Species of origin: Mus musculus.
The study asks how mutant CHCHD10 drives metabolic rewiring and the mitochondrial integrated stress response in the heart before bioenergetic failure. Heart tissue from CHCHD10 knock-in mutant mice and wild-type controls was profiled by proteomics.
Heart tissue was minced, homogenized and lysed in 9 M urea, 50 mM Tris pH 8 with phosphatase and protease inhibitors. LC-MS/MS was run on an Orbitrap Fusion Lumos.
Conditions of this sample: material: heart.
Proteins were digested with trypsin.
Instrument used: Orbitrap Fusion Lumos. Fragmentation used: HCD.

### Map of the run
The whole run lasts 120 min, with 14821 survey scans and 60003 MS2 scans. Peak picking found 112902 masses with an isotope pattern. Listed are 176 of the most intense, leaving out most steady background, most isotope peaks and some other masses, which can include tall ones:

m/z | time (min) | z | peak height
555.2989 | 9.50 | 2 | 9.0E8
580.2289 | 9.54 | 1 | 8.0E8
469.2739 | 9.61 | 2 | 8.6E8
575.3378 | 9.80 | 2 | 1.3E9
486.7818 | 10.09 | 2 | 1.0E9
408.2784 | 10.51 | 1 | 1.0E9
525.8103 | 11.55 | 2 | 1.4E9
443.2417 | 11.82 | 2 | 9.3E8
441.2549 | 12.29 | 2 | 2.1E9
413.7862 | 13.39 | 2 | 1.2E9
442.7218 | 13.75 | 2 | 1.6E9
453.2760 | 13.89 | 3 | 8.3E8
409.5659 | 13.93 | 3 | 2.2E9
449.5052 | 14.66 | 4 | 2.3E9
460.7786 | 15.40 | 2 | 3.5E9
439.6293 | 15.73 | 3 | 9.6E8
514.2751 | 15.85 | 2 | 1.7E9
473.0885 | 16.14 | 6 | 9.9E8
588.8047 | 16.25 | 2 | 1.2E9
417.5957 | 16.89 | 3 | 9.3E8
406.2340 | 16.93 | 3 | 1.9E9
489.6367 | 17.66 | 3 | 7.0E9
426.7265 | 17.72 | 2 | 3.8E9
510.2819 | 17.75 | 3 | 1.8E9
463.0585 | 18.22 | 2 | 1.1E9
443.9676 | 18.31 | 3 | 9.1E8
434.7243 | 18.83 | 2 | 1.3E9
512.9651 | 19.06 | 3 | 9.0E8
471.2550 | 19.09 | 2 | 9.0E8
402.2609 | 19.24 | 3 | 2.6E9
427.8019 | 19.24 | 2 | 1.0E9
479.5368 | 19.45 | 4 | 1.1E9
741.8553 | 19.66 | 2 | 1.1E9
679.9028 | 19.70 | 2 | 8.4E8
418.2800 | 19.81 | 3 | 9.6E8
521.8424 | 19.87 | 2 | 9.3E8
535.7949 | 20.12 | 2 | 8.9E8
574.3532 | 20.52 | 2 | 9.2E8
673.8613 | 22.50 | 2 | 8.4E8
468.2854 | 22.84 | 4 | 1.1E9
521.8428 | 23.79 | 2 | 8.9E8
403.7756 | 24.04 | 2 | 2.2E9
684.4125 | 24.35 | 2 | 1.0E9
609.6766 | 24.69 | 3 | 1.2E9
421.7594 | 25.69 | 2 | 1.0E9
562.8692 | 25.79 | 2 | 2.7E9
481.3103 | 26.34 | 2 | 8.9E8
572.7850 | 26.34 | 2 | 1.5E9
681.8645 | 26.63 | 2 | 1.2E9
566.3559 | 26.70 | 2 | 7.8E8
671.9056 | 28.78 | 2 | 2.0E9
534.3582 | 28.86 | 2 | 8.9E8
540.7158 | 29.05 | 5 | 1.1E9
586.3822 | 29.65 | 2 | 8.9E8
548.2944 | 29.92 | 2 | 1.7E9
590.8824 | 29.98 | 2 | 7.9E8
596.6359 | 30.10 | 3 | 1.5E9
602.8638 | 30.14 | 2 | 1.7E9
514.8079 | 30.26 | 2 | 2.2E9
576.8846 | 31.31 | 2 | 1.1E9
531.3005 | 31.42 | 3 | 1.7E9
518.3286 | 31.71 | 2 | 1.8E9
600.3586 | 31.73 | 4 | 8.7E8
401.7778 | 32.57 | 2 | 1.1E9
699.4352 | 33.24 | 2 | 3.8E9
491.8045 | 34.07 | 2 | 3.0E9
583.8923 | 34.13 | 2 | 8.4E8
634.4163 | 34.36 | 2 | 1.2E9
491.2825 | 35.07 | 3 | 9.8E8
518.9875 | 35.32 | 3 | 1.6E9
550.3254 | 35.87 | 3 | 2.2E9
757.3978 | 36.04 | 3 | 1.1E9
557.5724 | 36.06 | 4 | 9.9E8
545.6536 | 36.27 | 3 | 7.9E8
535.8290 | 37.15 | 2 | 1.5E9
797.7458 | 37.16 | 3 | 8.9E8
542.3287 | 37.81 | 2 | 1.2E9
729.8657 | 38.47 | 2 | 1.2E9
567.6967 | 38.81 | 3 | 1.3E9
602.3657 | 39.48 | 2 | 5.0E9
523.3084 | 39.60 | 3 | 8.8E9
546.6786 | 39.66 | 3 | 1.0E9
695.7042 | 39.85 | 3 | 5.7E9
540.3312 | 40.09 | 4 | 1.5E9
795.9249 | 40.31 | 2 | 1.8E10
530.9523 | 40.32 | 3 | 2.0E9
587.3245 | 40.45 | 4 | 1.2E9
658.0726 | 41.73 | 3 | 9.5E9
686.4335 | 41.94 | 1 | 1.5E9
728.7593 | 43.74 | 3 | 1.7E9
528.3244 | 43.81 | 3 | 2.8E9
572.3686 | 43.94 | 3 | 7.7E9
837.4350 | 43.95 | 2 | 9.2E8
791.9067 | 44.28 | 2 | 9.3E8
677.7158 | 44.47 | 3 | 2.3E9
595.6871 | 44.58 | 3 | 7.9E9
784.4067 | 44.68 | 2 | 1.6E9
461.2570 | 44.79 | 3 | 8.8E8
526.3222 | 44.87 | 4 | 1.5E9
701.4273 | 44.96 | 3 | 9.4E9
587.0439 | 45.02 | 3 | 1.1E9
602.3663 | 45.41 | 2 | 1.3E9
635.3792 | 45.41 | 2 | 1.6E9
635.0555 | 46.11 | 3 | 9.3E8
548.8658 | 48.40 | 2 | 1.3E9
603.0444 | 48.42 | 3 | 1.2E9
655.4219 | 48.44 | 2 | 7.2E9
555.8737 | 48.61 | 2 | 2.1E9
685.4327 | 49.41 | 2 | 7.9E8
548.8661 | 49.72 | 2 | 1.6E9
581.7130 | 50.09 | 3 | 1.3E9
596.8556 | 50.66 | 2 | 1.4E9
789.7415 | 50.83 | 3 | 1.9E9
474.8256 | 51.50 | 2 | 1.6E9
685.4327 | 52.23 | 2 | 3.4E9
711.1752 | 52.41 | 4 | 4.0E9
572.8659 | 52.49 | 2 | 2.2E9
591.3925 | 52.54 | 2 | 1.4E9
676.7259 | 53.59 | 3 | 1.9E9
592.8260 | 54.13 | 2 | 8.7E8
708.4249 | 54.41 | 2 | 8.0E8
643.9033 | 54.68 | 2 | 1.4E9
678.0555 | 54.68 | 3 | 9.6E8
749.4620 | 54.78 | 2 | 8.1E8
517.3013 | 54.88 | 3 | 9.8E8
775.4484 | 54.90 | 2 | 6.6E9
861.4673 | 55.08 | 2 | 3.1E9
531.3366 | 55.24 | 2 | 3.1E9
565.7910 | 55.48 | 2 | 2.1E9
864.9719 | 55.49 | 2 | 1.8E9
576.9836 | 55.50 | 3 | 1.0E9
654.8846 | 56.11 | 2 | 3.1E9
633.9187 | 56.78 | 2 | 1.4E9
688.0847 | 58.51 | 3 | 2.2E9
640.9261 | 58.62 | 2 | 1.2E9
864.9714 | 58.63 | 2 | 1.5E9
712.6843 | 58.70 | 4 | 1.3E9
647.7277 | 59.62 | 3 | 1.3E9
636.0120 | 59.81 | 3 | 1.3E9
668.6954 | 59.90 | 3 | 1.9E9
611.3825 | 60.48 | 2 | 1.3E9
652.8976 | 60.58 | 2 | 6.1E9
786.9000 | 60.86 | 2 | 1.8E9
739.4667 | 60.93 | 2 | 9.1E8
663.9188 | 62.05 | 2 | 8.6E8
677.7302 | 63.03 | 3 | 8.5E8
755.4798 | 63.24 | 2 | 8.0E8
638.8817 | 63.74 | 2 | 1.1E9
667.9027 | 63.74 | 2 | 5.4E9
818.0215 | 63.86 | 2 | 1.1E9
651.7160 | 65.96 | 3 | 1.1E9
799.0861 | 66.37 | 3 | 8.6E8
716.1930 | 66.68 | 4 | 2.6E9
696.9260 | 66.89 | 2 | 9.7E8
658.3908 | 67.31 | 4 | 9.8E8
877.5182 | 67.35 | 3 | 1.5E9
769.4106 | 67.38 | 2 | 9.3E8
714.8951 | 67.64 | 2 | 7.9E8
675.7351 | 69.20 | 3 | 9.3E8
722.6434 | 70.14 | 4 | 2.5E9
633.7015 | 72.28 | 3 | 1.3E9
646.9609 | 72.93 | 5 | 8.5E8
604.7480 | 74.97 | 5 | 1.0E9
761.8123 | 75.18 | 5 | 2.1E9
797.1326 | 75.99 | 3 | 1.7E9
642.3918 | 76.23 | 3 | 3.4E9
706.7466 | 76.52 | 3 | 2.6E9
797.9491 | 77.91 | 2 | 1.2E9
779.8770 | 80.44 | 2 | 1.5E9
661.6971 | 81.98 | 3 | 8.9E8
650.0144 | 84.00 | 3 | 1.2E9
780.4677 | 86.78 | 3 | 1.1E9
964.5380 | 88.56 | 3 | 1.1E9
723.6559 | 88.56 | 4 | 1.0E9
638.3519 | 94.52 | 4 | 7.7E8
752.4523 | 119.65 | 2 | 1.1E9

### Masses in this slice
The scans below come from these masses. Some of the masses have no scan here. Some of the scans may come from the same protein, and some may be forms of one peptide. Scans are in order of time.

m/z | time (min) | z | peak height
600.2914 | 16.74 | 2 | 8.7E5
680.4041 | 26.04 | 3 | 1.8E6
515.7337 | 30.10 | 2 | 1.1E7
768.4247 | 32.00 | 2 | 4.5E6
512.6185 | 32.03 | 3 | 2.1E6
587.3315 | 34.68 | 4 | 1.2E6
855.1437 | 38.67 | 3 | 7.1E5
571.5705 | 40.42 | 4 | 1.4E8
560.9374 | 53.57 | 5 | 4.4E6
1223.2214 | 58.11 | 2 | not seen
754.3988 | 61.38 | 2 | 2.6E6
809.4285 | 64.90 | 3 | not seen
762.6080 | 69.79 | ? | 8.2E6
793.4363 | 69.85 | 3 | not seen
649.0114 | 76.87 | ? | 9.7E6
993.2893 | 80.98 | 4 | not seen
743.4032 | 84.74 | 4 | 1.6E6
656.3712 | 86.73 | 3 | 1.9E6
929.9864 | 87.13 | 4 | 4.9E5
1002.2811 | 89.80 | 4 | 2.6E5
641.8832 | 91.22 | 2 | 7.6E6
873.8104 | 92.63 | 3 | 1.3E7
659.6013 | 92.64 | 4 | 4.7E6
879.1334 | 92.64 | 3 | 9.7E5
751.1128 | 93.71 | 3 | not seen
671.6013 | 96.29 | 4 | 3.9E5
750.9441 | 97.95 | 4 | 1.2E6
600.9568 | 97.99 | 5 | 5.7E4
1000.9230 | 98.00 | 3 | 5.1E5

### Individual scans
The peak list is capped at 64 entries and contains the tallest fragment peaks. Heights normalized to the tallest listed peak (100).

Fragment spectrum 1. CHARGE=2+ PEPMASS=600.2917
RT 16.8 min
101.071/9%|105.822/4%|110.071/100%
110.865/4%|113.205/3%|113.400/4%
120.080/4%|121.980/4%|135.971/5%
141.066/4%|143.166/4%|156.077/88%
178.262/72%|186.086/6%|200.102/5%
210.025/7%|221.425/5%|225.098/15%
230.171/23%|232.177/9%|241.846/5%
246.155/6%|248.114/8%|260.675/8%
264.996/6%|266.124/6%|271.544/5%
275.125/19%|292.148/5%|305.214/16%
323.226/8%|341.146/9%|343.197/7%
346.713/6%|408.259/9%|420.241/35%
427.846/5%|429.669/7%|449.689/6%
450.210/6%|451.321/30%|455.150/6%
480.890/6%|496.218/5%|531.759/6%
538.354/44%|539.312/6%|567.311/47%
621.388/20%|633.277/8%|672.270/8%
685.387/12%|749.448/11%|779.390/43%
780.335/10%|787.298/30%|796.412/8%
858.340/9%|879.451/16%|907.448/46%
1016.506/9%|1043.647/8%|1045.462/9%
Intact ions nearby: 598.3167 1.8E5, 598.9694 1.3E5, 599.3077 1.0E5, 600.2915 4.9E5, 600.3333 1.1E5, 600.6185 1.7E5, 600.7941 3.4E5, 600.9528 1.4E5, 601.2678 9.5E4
Marked peaks: 110.071 (Imm-H), 156.077 (y1), 567.311 (b2), 907.448 (b5), 779.390 (b4), 420.241 (b1), 275.125 (y2-18), 879.451 (a5), 305.214 (cleaved tag), 780.335 (y6), 101.071 (Imm-Q), 341.146 (internal-PDQ), 633.277 (y5), 539.312 (a2), 266.124 (internal-QH), 120.080 (Imm-F)
Hits:
* [TMTpro]-DFPDQHH - high, 98%

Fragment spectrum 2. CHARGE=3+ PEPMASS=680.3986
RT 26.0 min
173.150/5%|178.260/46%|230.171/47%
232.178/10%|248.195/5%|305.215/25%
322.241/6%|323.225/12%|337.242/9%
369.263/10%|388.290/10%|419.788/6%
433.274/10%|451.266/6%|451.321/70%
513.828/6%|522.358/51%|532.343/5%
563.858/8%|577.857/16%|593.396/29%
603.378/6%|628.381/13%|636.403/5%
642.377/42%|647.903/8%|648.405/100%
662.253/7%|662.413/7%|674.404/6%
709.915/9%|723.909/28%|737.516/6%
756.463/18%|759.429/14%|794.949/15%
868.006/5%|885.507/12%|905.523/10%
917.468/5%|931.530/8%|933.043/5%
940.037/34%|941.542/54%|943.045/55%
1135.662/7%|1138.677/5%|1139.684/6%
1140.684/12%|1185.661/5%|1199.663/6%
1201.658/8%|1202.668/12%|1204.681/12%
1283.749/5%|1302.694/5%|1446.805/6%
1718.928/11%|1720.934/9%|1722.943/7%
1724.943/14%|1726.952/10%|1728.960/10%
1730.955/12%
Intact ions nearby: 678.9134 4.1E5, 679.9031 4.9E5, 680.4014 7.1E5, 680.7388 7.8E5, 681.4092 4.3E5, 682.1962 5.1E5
Marked peaks: 451.321 (y1), 522.358 (y2), 642.377 (b6^2), 593.396 (y3), 723.909 (b7^2), 305.215 (cleaved tag), 756.463 (y4), 577.857 (b5^2), 794.949 (b9^2), 759.429 (b8^2), 885.507 (y5), 369.263 (b1^2), 513.828 (b4^2), 737.516 (b1), 674.404 (p-18^3), 419.788 (b2^2), 1446.805 (b7), 1283.749 (b6), 1302.694 (y9)
Hits:
* [TMTpro]-K[TMTpro]TSTQEYAAK[TMTpro] - fairly high, 90%

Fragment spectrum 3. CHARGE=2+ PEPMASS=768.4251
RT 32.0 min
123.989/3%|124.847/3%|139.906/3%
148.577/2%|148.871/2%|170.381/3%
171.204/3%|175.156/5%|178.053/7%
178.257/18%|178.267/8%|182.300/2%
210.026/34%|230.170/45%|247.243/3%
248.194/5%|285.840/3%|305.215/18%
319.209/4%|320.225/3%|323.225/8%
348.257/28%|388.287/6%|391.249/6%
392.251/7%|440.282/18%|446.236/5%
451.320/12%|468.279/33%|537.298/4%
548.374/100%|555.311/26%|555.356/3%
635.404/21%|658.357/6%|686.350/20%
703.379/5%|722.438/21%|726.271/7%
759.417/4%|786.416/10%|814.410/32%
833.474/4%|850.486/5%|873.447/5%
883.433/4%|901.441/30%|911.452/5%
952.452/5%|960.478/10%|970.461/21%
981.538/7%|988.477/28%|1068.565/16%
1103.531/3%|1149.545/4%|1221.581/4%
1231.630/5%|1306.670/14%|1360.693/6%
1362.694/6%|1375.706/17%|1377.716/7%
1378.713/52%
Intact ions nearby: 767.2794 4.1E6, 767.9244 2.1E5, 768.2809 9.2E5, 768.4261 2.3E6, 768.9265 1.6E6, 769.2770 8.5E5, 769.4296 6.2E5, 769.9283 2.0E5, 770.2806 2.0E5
Marked peaks: 548.374 (y2), 468.279 (b1), 814.410 (b4), 901.441 (b5), 988.477 (b6), 555.311 (b2), 970.461 (b6-18), 635.404 (y3), 722.438 (y4), 686.350 (b3), 440.282 (a1), 305.215 (cleaved tag), 1068.565 (y7), 451.320 (y1), 786.416 (a4), 960.478 (a6), 981.538 (y6), 658.357 (a3), 873.447 (a5), 883.433 (b5-18), 759.417 (p-18^2), 833.474 (y5-17), 537.298 (b2-18)
Hits:
* [TMTpro]-YSMQSSPK[TMTpro] - high, 99%

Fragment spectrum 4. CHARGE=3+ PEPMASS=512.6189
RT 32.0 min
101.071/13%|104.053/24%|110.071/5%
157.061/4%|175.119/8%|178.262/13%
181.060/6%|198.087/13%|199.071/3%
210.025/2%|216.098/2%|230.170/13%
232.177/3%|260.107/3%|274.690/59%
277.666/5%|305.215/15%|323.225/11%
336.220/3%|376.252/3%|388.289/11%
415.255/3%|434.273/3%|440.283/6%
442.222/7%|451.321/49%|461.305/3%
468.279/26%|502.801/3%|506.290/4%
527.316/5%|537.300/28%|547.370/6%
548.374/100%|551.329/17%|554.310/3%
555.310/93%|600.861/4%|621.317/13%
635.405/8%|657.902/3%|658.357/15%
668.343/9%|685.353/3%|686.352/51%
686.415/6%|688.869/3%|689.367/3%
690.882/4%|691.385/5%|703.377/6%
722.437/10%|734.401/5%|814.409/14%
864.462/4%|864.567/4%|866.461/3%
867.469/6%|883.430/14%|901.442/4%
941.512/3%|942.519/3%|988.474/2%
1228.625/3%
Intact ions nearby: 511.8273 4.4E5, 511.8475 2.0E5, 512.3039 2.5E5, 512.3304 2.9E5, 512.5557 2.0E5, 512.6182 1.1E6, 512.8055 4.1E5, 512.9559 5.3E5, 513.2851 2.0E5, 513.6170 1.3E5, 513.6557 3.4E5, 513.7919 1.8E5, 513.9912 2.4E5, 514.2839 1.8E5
The same neutral mass as scan 3, in a different charge state and at about the same time. Shared peaks include scan 3's b3, b4, b5, b6, y1, y2, y3 and y4.
Marked peaks: 548.374 (y2), 555.310 (b2), 274.690 (y2^2), 686.352 (b3), 451.321 (y1), 537.300 (b2-18), 468.279 (b1), 104.053 (Imm-M), 658.357 (a3), 305.215 (cleaved tag), 814.409 (b4), 883.430 (b5-18), 198.087 (internal-QS-18), 101.071 (Imm-Q), 722.437 (y4), 668.343 (b3-18), 635.405 (y3), 440.283 (a1), 527.316 (a2), 901.442 (b5), 260.107 (internal-MQ), 988.474 (b6), 216.098 (internal-QS)
Hits:
* [TMTpro]-YSMQSSPK[TMTpro] - high, 99%

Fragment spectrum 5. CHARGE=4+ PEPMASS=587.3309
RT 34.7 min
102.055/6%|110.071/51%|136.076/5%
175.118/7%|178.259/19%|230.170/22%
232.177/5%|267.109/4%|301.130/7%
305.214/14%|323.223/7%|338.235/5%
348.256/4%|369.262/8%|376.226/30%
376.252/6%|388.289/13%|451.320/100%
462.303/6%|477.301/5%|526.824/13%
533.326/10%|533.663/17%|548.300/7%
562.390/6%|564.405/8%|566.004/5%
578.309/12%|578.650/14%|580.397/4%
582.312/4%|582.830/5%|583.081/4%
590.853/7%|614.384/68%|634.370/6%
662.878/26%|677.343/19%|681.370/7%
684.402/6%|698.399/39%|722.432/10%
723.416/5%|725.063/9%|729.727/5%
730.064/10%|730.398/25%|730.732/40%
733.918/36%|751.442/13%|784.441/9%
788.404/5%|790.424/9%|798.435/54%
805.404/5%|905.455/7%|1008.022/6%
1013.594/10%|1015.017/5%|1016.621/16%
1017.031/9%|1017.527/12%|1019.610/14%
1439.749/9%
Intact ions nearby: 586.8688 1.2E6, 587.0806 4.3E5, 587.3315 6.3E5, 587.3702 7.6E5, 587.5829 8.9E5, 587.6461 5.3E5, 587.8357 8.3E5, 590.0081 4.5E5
Marked peaks: 451.320 (y1), 614.384 (y2), 798.435 (b9^2), 110.071 (Imm-H), 698.399 (b7^2), 733.918 (b8^2), 376.226 (y3^2), 662.878 (b6^2), 305.214 (cleaved tag), 751.442 (y3), 526.824 (b3^2), 578.309 (b10^3), 369.262 (b1^2), 301.130 (internal-HY), 590.853 (b4^2), 102.055 (Imm-E), 634.370 (b5^2), 462.303 (b2^2), 582.830 (p-18^4), 805.404 (y11^2), 136.076 (Imm-Y), 267.109 (internal-EH), 583.081 (p-17^4)
Hits:
* [TMTpro]-K[TMTpro]WEQSGAAEHYK[TMTpro] - high, 99%

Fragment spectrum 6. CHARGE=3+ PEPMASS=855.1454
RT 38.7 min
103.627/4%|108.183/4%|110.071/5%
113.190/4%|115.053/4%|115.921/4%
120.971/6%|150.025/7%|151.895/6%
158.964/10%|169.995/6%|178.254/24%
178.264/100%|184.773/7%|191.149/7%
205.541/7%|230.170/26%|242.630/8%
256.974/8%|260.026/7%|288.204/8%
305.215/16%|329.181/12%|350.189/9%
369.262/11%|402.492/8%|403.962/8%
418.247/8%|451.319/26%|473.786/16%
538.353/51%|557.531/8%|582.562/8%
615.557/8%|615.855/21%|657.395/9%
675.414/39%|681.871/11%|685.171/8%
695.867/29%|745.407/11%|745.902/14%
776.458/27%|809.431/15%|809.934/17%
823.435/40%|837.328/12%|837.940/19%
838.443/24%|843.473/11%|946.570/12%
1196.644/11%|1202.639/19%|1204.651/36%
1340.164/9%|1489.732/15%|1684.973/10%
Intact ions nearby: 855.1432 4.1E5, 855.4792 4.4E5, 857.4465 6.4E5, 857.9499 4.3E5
Marked peaks: 538.353 (y2), 675.414 (y3), 695.867 (b6^2), 776.458 (y4), 451.319 (y1), 838.443 (b9^2 13C), 615.855 (b5^2), 837.940 (b9^2), 809.934 (b8^2 13C), 473.786 (y6^2), 305.215 (cleaved tag), 809.431 (b8^2), 745.902 (b7^2 13C), 946.570 (y6), 369.262 (b1^2), 745.407 (b7^2), 657.395 (y3-18), 110.071 (Imm-H)
Hits:
* [TMTpro]-K[TMTpro]YNTDC[Carbamidomethyl]VQGLTHSK[TMTpro] - high, 99%

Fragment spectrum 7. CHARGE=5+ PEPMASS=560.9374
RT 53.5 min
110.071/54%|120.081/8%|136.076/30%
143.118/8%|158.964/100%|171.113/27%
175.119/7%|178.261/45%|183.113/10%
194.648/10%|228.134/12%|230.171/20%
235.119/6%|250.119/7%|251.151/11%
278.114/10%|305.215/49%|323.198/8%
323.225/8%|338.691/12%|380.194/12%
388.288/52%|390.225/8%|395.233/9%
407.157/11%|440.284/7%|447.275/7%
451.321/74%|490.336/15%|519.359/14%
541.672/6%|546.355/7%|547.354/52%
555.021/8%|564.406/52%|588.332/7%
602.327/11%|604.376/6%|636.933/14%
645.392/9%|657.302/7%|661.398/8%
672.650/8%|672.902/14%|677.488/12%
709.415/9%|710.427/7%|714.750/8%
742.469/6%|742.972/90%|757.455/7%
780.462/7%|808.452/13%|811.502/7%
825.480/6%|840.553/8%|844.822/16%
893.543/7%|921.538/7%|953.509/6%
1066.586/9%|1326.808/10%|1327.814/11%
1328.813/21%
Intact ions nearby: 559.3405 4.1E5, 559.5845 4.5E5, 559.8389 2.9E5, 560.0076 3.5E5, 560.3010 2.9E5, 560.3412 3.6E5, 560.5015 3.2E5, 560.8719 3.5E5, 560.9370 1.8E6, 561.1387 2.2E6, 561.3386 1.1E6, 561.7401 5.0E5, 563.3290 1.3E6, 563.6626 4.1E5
Marked peaks: 742.972 (y7^2), 451.321 (y1), 110.071 (Imm-H), 564.406 (y2), 547.354 (internal-GGK[TMTpro]), 305.215 (cleaved tag), 136.076 (Imm-Y), 171.113 (b2), 636.933 (y5^2), 808.452 (internal-PDK[TMTpro]Y), 228.134 (b3), 677.488 (y3), 380.194 (internal-ELH), 407.157 (internal-NYE), 1066.586 (b7), 645.392 (internal-PDK[TMTpro]), 143.118 (a2), 840.553 (y4), 661.398 (internal-GGK[TMTpro]N), 757.455 (b5-17), 921.538 (internal-PDK[TMTpro]YI), 811.502 (y8^2), 604.376 (internal-GK[TMTpro]N)
Hits:
* LGGK[TMTpro]NYELHPDK[TMTpro]YILK[TMTpro] - high, 99%

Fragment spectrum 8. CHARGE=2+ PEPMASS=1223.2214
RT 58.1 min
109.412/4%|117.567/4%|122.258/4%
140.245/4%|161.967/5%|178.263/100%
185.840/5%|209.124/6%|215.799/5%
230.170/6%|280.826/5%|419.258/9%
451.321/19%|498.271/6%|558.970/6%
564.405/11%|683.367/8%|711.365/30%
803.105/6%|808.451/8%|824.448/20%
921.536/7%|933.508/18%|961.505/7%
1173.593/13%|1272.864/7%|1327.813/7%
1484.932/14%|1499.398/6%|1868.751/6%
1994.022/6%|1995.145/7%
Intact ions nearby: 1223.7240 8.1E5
Against scan 7, this peptide measures about 355.22 Da lighter. The peaks in common include that scan's y1 and y2. Moved by the same mass: that scan's b7 to 711.365 (b3 here).
Marked peaks: 711.365 (b3), 824.448 (b4), 451.321 (y1), 933.508 (a5), 1484.932 (y7), 1173.593 (b7), 564.405 (y2), 419.258 (b1), 808.451 (internal-PDK[TMTpro]Y), 683.367 (a3), 961.505 (b5), 1272.864 (y5), 1995.145 (b11), 921.536 (internal-PDK[TMTpro]YI)
Hits:
* [TMTpro]-NYELHPDK[TMTpro]YILK[TMTpro] - high, 99%

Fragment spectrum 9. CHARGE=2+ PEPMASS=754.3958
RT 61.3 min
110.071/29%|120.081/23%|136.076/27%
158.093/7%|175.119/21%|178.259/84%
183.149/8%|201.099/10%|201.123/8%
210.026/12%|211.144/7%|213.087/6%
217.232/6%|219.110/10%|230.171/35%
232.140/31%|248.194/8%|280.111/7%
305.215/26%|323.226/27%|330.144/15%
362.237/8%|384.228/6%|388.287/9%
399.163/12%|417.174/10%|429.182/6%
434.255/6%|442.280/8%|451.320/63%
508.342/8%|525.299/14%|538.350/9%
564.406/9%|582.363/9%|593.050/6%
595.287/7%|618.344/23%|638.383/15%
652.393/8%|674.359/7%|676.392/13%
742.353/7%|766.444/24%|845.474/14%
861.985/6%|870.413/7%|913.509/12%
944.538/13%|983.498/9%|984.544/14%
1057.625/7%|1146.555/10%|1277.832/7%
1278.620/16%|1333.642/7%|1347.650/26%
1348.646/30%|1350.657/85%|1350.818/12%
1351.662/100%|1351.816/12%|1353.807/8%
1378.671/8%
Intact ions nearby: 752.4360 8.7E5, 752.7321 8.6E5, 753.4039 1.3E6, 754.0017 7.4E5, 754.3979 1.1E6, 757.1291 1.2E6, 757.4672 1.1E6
Marked peaks: 232.140 (y2), 136.076 (Imm-Y), 305.215 (cleaved tag), 766.444 (b4), 120.081 (Imm-F), 175.119 (y1), 638.383 (b3), 984.544 (b6), 525.299 (b2), 913.509 (b5), 1146.555 (y9), 983.498 (y8), 362.237 (b1), 595.287 (y5), 158.093 (y1-17), 742.353 (y6), 870.413 (y7)
Hits:
* [TMTpro]-GYLQFAYEGR - high, 99%

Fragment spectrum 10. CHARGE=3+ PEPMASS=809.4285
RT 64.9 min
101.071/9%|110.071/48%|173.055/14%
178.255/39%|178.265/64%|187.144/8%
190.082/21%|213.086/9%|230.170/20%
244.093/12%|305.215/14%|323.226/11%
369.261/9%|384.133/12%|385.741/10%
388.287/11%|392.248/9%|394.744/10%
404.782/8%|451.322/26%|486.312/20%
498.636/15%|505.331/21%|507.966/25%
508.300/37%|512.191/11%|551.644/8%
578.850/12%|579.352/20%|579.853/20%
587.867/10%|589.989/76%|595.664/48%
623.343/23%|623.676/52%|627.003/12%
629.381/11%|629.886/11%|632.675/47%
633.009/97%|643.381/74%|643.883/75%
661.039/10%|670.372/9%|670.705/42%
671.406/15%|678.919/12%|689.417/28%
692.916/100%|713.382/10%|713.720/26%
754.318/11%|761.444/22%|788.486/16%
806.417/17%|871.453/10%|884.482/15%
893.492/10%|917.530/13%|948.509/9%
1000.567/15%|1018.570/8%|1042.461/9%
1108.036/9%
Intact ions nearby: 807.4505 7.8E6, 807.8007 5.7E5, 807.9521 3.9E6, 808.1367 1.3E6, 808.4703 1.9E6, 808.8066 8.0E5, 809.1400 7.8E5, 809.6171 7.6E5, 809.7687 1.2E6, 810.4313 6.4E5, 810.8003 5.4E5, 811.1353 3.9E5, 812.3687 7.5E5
Marked peaks: 692.916 (b6^2), 643.883 (b5^2 13C), 643.381 (b5^2), 110.071 (Imm-H), 761.444 (b7^2), 190.082 (y2), 579.853 (b4^2 13C), 579.352 (b4^2), 486.312 (b3^2), 884.482 (b9^2), 173.055 (y2-17), 305.215 (cleaved tag), 384.133 (internal-HMD), 512.191 (internal-HMDQ), 369.261 (b1^2), 1042.461 (y9), 101.071 (Imm-Q), 948.509 (b10^2), 404.782 (b2^2)
Hits:
* [TMTpro]-K[TMTpro]AYWQVHMDQLEVGN - high, 99%

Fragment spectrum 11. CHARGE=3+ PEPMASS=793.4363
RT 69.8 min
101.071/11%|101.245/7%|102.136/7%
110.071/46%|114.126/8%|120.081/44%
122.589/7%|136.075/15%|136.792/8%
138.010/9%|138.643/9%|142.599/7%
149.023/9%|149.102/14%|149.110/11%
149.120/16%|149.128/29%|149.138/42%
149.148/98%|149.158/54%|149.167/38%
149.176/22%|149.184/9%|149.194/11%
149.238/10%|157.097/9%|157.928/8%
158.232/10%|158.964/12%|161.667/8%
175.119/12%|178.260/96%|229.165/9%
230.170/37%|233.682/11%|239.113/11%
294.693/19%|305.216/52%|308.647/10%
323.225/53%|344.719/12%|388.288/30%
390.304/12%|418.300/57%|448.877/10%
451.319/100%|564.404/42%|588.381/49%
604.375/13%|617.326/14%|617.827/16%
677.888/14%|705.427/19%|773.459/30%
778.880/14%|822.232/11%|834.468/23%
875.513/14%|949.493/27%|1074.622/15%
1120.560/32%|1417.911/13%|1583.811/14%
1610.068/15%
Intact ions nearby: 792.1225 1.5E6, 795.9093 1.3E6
Marked peaks: 451.319 (y1), 418.300 (b1), 305.216 (cleaved tag), 588.381 (y2), 110.071 (Imm-H), 1120.560 (b7), 773.459 (y4), 949.493 (b5), 834.468 (b4), 294.693 (y2^2), 705.427 (b3), 1074.622 (y7), 677.888 (y10-18^2), 604.375 (b2), 390.304 (a1), 101.071 (Imm-Q)
Hits:
* [TMTpro]-IWTEDGNLASTLGQHK[TMTpro] - high, 99%

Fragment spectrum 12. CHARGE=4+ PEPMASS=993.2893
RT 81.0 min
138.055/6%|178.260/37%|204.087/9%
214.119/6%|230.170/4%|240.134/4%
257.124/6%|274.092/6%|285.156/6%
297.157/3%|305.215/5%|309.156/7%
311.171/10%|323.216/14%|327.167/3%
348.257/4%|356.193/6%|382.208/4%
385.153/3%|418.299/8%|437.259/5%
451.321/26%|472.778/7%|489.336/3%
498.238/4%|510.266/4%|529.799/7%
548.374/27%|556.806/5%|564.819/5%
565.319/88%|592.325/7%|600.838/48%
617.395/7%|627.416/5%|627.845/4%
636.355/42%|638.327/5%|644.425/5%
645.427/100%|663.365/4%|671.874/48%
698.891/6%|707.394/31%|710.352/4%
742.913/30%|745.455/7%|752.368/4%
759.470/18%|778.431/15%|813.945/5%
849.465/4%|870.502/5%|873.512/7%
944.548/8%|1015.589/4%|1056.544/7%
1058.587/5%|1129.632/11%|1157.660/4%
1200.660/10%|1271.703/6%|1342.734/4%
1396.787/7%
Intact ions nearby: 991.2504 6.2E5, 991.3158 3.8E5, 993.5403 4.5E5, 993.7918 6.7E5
Marked peaks: 645.427 (y3), 548.374 (y2), 451.321 (y1), 759.470 (y4), 323.216 (y3^2), 1129.632 (b8), 1200.660 (b9), 311.171 (internal-PAAA), 944.548 (b6), 418.299 (b1), 873.512 (b5), 1396.787 (y11), 617.395 (b3), 745.455 (b4), 309.156 (internal-NPP), 1271.703 (b10), 214.119 (internal-AAA), 257.124 (internal-ANA), 285.156 (internal-AAAA), 1058.587 (b7), 627.416 (y3-18), 305.215 (cleaved tag), 870.502 (y5-17), 382.208 (internal-PAAAA), 1342.734 (b11), 510.266 (internal-PAAAAQ), 1015.589 (y6), 240.134 (internal-PAA), 1157.660 (y8), 489.336 (b2)
Hits:
* [TMTpro]-LAQQQANAAAAAAAAAATATSTAATTPAAAAQQNPPK[TMTpro] - high, 99%

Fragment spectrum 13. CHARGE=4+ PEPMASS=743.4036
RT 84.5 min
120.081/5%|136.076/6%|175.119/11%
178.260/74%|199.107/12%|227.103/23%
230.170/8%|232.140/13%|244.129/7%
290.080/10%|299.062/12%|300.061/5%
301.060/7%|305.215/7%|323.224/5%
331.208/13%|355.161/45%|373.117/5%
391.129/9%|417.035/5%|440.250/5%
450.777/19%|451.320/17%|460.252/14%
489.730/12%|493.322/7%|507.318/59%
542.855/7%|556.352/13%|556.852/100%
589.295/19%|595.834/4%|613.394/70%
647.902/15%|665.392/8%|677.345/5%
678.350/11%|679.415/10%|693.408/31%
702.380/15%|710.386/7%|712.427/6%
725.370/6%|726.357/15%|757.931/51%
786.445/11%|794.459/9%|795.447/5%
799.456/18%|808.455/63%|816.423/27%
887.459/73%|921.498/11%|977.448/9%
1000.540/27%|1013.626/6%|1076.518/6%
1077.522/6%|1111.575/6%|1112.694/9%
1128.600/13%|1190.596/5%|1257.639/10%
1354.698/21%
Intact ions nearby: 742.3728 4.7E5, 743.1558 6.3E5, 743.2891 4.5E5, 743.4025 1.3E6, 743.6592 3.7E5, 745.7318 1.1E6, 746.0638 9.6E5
Marked peaks: none made
Hits: not identified

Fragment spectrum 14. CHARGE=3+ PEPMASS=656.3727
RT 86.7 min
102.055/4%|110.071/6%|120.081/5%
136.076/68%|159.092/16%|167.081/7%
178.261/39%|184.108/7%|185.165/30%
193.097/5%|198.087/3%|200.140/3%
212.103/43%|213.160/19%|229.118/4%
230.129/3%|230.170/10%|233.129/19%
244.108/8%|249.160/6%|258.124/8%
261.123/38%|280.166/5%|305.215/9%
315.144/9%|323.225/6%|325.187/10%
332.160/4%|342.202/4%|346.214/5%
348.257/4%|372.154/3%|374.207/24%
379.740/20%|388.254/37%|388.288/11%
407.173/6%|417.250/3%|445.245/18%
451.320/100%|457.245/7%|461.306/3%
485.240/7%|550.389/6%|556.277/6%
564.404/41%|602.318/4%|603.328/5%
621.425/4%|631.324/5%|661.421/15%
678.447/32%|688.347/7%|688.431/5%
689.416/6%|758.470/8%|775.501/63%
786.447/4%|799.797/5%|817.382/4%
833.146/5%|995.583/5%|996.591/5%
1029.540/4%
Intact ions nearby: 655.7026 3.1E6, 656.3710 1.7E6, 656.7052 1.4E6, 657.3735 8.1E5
Marked peaks: 451.320 (y1), 136.076 (Imm-Y), 775.501 (y4), 212.103 (internal-PN), 564.404 (y2), 261.123 (internal-PY), 388.254 (y4^2), 678.447 (y3), 185.165 (a2), 374.207 (internal-PYI), 379.740 (y4-17^2), 213.160 (b2), 233.129 (internal-PY-28), 445.245 (internal-PYIA), 159.092 (Imm-W), 661.421 (y3-17), 325.187 (internal-PNL), 305.215 (cleaved tag), 315.144 (internal-AWG), 244.108 (internal-WG), 258.124 (internal-AW), 758.470 (y4-17), 688.347 (internal-PYIAWG), 184.108 (internal-PN-28), 407.173 (internal-WGY), 996.591 (y6 13C), 631.324 (internal-PYIAW), 995.583 (y6), 602.318 (b5), 229.118 (internal-VE), 786.447 (b7), 342.202 (b3), 102.055 (Imm-E), 1029.540 (b9), 230.129 (internal-AW-28)
Hits:
* IVEPYIAWGYPNLK[TMTpro] - high, 99%

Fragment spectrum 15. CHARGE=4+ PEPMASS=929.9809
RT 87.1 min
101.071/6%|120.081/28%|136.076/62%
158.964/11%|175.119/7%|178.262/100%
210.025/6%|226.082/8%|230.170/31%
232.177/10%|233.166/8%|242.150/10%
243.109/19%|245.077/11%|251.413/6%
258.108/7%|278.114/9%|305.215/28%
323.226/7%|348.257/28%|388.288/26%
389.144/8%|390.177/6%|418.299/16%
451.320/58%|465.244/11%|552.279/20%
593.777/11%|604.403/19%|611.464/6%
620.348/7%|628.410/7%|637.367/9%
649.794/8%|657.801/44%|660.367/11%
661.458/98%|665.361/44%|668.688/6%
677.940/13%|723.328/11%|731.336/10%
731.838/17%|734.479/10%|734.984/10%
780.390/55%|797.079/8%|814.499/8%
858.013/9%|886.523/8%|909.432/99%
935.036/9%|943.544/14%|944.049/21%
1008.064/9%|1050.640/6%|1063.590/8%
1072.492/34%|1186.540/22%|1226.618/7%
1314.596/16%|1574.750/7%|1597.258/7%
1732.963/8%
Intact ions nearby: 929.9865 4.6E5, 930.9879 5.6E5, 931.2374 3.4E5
Marked peaks: 909.432 (b5), 661.458 (y3), 136.076 (Imm-Y), 451.320 (y1), 780.390 (b4), 665.361 (b3), 1072.492 (b6), 305.215 (cleaved tag), 120.081 (Imm-F), 1186.540 (b7), 944.049 (y12^2 13C), 552.279 (b2), 604.403 (y5^2), 243.109 (internal-NQ), 1314.596 (b8), 943.544 (y12^2), 677.940 (y6^2), 245.077 (internal-DE), 465.244 (b1), 242.150 (internal-LQ), 734.984 (y7^2 13C), 734.479 (y7^2), 935.036 (y12-17^2), 637.367 (a3), 858.013 (y9^2), 278.114 (internal-YN), 1008.064 (y13^2), 1063.590 (y14-17^2), 886.523 (y10^2), 814.499 (y8^2), 1574.750 (b10), 258.108 (internal-QE), 101.071 (Imm-Q), 390.177 (internal-NQF)
Hits:
* [TMTpro]-C[Carbamidomethyl]SIDEYNQFLQEGGGSC[Carbamidomethyl]LFNK[TMTpro]PLK[TMTpro] - fairly high, 90%

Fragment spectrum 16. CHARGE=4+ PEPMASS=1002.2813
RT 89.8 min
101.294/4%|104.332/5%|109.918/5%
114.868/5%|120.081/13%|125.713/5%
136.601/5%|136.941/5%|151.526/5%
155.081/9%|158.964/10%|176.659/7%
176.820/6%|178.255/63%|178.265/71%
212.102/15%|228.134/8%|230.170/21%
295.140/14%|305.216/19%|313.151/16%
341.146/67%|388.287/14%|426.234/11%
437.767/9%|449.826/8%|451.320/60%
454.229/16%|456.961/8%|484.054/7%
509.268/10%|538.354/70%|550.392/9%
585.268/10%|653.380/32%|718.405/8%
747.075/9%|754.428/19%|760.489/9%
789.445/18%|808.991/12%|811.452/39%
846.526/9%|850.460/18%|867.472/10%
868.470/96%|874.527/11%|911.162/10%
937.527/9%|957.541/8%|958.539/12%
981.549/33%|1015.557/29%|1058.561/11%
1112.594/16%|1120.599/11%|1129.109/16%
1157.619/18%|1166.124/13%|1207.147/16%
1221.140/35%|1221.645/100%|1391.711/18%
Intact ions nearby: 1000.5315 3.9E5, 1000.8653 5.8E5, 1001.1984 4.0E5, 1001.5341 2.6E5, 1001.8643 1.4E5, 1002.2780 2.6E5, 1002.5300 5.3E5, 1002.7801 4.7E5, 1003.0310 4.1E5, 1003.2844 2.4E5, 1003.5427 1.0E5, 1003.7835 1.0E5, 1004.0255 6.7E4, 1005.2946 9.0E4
Marked peaks: 868.470 (y6), 538.354 (y2), 341.146 (internal-PGGE), 451.320 (y1), 811.452 (y5), 1221.140 (b18^2), 981.549 (y7), 653.380 (y3), 1015.557 (b14^2), 305.216 (cleaved tag), 754.428 (y4), 850.460 (y6-18), 1112.594 (y8), 454.229 (internal-PGGEL), 212.102 (internal-PGG), 120.081 (Imm-F), 874.527 (b5), 585.268 (internal-PGGELM), 760.489 (b4), 437.767 (b5^2), 228.134 (internal-LGG)
Hits:
* LVDK[TMTpro]NIFSFYLNRDPEGQPGGELMLGGTDSK[TMTpro] - fairly high, 90%

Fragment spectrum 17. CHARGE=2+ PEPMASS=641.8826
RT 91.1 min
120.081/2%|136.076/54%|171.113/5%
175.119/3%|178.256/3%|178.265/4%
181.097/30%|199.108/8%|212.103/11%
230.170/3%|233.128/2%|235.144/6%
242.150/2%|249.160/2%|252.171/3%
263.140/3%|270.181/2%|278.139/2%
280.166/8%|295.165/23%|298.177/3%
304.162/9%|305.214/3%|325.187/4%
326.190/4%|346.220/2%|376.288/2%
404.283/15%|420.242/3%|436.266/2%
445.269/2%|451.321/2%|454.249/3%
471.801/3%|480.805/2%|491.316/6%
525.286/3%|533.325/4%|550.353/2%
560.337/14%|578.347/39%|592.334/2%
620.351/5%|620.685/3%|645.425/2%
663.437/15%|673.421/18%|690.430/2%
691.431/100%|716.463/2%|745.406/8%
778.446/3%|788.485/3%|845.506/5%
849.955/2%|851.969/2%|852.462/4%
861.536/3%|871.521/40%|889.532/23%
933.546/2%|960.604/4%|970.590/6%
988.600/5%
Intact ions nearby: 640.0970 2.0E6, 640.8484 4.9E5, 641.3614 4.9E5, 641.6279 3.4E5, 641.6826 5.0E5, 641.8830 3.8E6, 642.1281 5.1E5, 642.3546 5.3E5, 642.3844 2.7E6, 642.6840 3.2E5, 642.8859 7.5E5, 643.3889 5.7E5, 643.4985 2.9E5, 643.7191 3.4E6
Marked peaks: 691.431 (b4), 136.076 (Imm-Y), 871.521 (b6-18), 578.347 (b3), 181.097 (internal-PT-18), 889.532 (b6), 295.165 (y2), 673.421 (b4-18), 404.283 (b1), 663.437 (a4), 560.337 (b3-18), 199.108 (internal-PT), 280.166 (internal-SLP-18), 491.316 (b2), 970.590 (b7-18), 235.144 (internal-VY-28), 988.600 (b7), 171.113 (internal-PT-28), 960.604 (a7), 305.214 (cleaved tag), 298.177 (internal-SLP), 263.140 (internal-VY), 788.485 (b5), 861.536 (a6), 376.288 (a1), 550.353 (a3), 592.334 (y5)
Hits:
* [TMTpro]-VSSLPTVYL - high, 99%

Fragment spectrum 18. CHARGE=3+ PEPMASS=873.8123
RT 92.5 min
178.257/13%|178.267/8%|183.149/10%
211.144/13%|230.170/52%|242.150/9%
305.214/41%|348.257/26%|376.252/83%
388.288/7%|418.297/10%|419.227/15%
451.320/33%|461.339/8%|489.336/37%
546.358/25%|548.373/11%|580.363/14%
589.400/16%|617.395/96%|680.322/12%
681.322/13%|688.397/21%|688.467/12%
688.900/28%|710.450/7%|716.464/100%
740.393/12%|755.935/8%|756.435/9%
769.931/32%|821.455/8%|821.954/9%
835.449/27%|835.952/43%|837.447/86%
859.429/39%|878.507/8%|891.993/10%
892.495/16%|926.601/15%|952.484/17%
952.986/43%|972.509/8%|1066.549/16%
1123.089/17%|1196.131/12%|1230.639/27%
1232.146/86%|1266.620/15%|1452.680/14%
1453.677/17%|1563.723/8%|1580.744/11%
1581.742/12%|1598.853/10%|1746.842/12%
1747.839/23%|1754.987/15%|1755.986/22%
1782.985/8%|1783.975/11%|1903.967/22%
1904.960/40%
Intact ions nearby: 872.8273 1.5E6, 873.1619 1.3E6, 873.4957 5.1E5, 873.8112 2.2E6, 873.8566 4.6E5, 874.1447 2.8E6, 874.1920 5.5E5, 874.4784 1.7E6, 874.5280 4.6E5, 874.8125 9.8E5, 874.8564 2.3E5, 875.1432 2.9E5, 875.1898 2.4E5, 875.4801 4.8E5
Marked peaks: none made
Hits: unassigned

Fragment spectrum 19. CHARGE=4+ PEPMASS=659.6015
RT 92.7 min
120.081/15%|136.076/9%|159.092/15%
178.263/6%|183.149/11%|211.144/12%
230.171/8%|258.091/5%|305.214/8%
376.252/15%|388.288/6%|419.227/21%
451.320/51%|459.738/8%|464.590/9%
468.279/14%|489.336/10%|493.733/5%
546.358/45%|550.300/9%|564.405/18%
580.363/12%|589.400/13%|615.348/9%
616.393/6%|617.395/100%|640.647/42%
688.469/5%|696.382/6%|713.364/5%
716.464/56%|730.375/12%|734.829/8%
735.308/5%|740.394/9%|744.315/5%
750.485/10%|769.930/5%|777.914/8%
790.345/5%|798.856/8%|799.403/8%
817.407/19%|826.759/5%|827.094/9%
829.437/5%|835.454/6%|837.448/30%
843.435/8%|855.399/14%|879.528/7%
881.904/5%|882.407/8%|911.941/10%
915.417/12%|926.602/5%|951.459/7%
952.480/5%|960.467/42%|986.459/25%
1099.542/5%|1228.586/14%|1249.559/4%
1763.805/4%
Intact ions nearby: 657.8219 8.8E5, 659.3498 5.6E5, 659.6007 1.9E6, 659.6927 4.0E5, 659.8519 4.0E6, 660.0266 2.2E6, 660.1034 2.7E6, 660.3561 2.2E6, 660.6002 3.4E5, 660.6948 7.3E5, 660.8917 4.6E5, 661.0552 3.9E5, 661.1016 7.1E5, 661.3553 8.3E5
Marked peaks: 617.395 (b4), 716.464 (b5), 451.320 (y1), 546.358 (b3), 960.467 (y13^2), 837.448 (y4), 419.227 (y4^2), 376.252 (b1), 855.399 (y11^2), 589.400 (a4), 580.363 (y2), 211.144 (internal-PL), 183.149 (internal-PL-28), 911.941 (y12^2), 489.336 (b2), 740.394 (y3), 136.076 (Imm-Y), 734.829 (y9^2), 305.214 (cleaved tag), 798.856 (y10^2), 951.459 (y13-18^2), 688.469 (a5), 926.602 (b7), 790.345 (y10-17^2), 258.091 (internal-PC[Carbamidomethyl])
Hits:
* [TMTpro]-AIGAVPLIQGEYMIPC[Carbamidomethyl]EK[TMTpro] + a calcium ion in place of two protons (+37.947 Da) (site open) - fairly high, 90%

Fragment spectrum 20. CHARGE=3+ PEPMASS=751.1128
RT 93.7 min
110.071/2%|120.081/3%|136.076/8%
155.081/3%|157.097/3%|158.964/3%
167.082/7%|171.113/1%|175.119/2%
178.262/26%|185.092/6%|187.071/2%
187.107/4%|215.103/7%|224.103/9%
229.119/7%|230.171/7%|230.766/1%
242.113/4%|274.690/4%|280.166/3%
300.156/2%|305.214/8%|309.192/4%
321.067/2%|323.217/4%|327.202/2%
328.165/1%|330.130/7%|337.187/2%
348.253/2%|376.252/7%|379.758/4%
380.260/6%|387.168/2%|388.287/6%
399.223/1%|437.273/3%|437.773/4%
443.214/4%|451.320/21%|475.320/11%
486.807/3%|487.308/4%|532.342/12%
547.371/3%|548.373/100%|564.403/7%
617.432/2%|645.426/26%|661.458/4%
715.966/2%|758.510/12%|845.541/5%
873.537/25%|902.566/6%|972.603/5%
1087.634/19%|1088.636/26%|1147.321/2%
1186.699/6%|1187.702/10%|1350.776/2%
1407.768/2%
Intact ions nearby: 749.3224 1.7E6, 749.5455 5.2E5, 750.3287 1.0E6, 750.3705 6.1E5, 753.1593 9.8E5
Marked peaks: 548.373 (y2), 1088.636 (b8 13C), 645.426 (b4), 873.537 (b6), 451.320 (y1), 1087.634 (b8), 532.342 (b3), 758.510 (b5), 475.320 (b2), 224.103 (internal-GPS-18), 136.076 (Imm-Y), 305.214 (cleaved tag), 229.119 (internal-LD), 167.082 (internal-PS-18), 376.252 (b1), 330.130 (internal-DVD), 215.103 (internal-DV), 902.566 (y6), 185.092 (internal-PS), 1186.699 (b9), 972.603 (b7), 845.541 (y5), 242.113 (internal-GPS), 274.690 (y2^2), 187.107 (internal-DV-28), 661.458 (y3), 443.214 (internal-LDVD), 155.081 (internal-GP), 157.097 (internal-VG), 617.432 (a4), 348.253 (a1), 399.223 (internal-GLLD), 171.113 (internal-GL)
Hits:
* [TMTpro]-AVGLLDVDVYGPSIPK[TMTpro] - high, 99%

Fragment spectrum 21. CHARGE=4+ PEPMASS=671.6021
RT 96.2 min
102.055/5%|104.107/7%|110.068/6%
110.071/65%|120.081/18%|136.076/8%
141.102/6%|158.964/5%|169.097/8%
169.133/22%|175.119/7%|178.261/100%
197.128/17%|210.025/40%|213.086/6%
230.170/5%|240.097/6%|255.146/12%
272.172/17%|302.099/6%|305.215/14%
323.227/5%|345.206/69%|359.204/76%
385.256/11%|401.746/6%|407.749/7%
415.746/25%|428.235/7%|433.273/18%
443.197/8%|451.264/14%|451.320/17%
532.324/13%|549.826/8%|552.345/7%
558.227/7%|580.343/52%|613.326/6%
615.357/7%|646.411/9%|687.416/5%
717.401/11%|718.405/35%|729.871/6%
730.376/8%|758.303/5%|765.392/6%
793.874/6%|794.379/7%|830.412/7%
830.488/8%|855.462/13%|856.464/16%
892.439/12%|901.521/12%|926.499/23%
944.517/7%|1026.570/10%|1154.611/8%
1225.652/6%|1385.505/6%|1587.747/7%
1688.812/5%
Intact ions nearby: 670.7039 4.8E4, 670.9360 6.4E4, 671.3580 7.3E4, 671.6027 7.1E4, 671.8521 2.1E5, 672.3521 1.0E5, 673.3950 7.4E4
Marked peaks: 359.204 (b3^2), 110.071 (Imm-H), 580.343 (b2), 718.405 (y5), 415.746 (b4^2), 926.499 (y7), 169.133 (internal-PV-28), 433.273 (b1), 120.081 (Imm-F), 197.128 (internal-PV), 272.172 (y2), 305.215 (cleaved tag), 451.264 (b5^2), 855.462 (y6), 532.324 (y4), 901.521 (b5), 255.146 (y2-17), 717.401 (b3), 385.256 (y3), 730.376 (b10^2 13C), 1154.611 (y9), 169.097 (internal-AP), 443.197 (internal-PVMD), 830.488 (b4), 794.379 (y13^2 13C), 428.235 (y6^2), 558.227 (internal-PVMDD), 552.345 (a2), 175.119 (y1), 729.871 (b10^2), 613.326 (y10^2), 793.874 (y13^2), 141.102 (internal-AP-28), 1225.652 (y10), 765.392 (b11^2), 302.099 (internal-DDA), 102.055 (Imm-E)
Hits:
* [TMTpro]-QFHLAPVMDDAEVAHWFLPR - high, 99%

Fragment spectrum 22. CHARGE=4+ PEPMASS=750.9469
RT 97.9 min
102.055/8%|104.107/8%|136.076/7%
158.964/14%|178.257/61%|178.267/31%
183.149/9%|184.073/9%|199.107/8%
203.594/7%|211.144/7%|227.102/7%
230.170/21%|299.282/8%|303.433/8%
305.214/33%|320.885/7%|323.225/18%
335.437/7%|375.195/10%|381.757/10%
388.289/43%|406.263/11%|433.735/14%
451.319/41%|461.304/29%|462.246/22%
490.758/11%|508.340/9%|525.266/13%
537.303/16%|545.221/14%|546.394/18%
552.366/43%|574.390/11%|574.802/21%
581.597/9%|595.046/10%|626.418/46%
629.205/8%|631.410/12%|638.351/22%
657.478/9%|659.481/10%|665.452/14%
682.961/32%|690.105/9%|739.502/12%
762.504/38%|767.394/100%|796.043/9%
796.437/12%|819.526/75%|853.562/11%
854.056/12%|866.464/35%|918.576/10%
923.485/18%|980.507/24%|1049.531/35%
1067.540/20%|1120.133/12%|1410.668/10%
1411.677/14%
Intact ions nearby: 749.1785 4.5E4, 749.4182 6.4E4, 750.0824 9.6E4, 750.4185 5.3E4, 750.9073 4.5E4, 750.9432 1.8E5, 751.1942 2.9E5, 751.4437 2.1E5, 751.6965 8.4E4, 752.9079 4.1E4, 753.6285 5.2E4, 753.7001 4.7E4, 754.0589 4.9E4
Marked peaks: 767.394 (b4), 819.526 (y5), 626.418 (y6^2), 552.366 (y2), 451.319 (y1), 762.504 (y4), 866.464 (b5), 1049.531 (b8-18), 305.214 (cleaved tag), 682.961 (y7^2), 980.507 (b7), 638.351 (b3), 1067.540 (b8), 546.394 (internal-LK[TMTpro]), 923.485 (b6), 537.303 (b2), 665.452 (y3), 1411.677 (b11 13C), 739.502 (y8^2), 854.056 (y10^2 13C), 1120.133 (b16^2), 406.263 (b1), 853.562 (y10^2), 659.481 (internal-ILK[TMTpro]), 1410.668 (b11), 381.757 (y4^2), 796.043 (y9^2), 183.149 (internal-PI-28), 102.055 (Imm-E), 211.144 (internal-PI)
Hits:
* [TMTpro]-TMTEVGGSVEDLILK[TMTpro]GPITK[TMTpro] - high, 99%

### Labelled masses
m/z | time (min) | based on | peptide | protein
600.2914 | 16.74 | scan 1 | [TMTpro]-DFPDQHH | Ndufb6
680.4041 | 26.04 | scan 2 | [TMTpro]-K[TMTpro]TSTQEYAAK[TMTpro] | Camk2g
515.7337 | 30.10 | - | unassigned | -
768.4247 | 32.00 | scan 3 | [TMTpro]-YSMQSSPK[TMTpro] | Ctsd
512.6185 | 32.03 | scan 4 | [TMTpro]-YSMQSSPK[TMTpro] | Ctsd
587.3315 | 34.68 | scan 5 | [TMTpro]-K[TMTpro]WEQSGAAEHYK[TMTpro] | H2-D1
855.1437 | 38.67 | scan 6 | [TMTpro]-K[TMTpro]YNTDC[Carbamidomethyl]VQGLTHSK[TMTpro] | Atp1a3
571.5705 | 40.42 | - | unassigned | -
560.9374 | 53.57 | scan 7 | LGGK[TMTpro]NYELHPDK[TMTpro]YILK[TMTpro] | Ctsd
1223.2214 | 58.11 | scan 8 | [TMTpro]-NYELHPDK[TMTpro]YILK[TMTpro] | Ctsd
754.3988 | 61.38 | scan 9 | [TMTpro]-GYLQFAYEGR | H2-D1 (or a close relative)
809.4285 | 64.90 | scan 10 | [TMTpro]-K[TMTpro]AYWQVHMDQLEVGN | Ctsd
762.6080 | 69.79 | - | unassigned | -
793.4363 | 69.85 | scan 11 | [TMTpro]-IWTEDGNLASTLGQHK[TMTpro] | Tbl1x
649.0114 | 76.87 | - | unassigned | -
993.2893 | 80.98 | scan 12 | [TMTpro]-LAQQQANAAAAAAAAAATATSTAATTPAAAAQQNPPK[TMTpro] | Tbl1x
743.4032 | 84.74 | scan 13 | unassigned | -
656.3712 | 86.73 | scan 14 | IVEPYIAWGYPNLK[TMTpro] | Rpl7
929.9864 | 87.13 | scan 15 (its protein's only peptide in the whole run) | [TMTpro]-C[Carbamidomethyl]SIDEYNQFLQEGGGSC[Carbamidomethyl]LFNK[TMTpro]PLK[TMTpro] | Adam11 (rests on one peptide)
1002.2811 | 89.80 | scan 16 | LVDK[TMTpro]NIFSFYLNRDPEGQPGGELMLGGTDSK[TMTpro] | Ctsd
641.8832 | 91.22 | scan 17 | [TMTpro]-VSSLPTVYL | Ctsd
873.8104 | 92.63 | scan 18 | unassigned | -
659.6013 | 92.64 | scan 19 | [TMTpro]-AIGAVPLIQGEYMIPC[Carbamidomethyl]EK[TMTpro] + a calcium ion in place of two protons (+37.947 Da) (site open) | Ctsd
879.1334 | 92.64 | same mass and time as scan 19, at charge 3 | [TMTpro]-AIGAVPLIQGEYMIPC[Carbamidomethyl]EK[TMTpro], carrying a calcium ion in place of two protons (+37.947 Da) at an undetermined site | Ctsd
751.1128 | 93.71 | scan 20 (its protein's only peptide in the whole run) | [TMTpro]-AVGLLDVDVYGPSIPK[TMTpro] | Nubpl (rests on one peptide)
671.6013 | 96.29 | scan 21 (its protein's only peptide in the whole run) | [TMTpro]-QFHLAPVMDDAEVAHWFLPR | Nmt2 (rests on one peptide)
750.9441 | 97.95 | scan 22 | [TMTpro]-TMTEVGGSVEDLILK[TMTpro]GPITK[TMTpro] | Ctsd
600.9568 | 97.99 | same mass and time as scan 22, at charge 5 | [TMTpro]-TMTEVGGSVEDLILK[TMTpro]GPITK[TMTpro] | Ctsd
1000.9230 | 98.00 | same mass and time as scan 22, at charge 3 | [TMTpro]-TMTEVGGSVEDLILK[TMTpro]GPITK[TMTpro] | Ctsd

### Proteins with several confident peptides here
- Scans 3, 4, 7, 8, 10, 16, 17, 19 and 22: 8 peptides of Cathepsin D (Ctsd, P18242). These scans cover residues 35-62, 221-251, 265-279, 312-338 and 340-355 of its 410 residues.
- Scans 5 and 9: 2 peptides of H-2 class I histocompatibility antigen, D-B alpha chain (H2-D1, P01899). These scans cover residues 136-145 and 170-181 of its 362 residues. 1 of the peptides could also come from a close relative.
- Scans 11 and 12: 2 peptides of F-box-like/WD repeat-containing protein TBL1X (Tbl1x, Q9QXE7). These scans cover residues 103-139 and 264-279 of its 527 residues.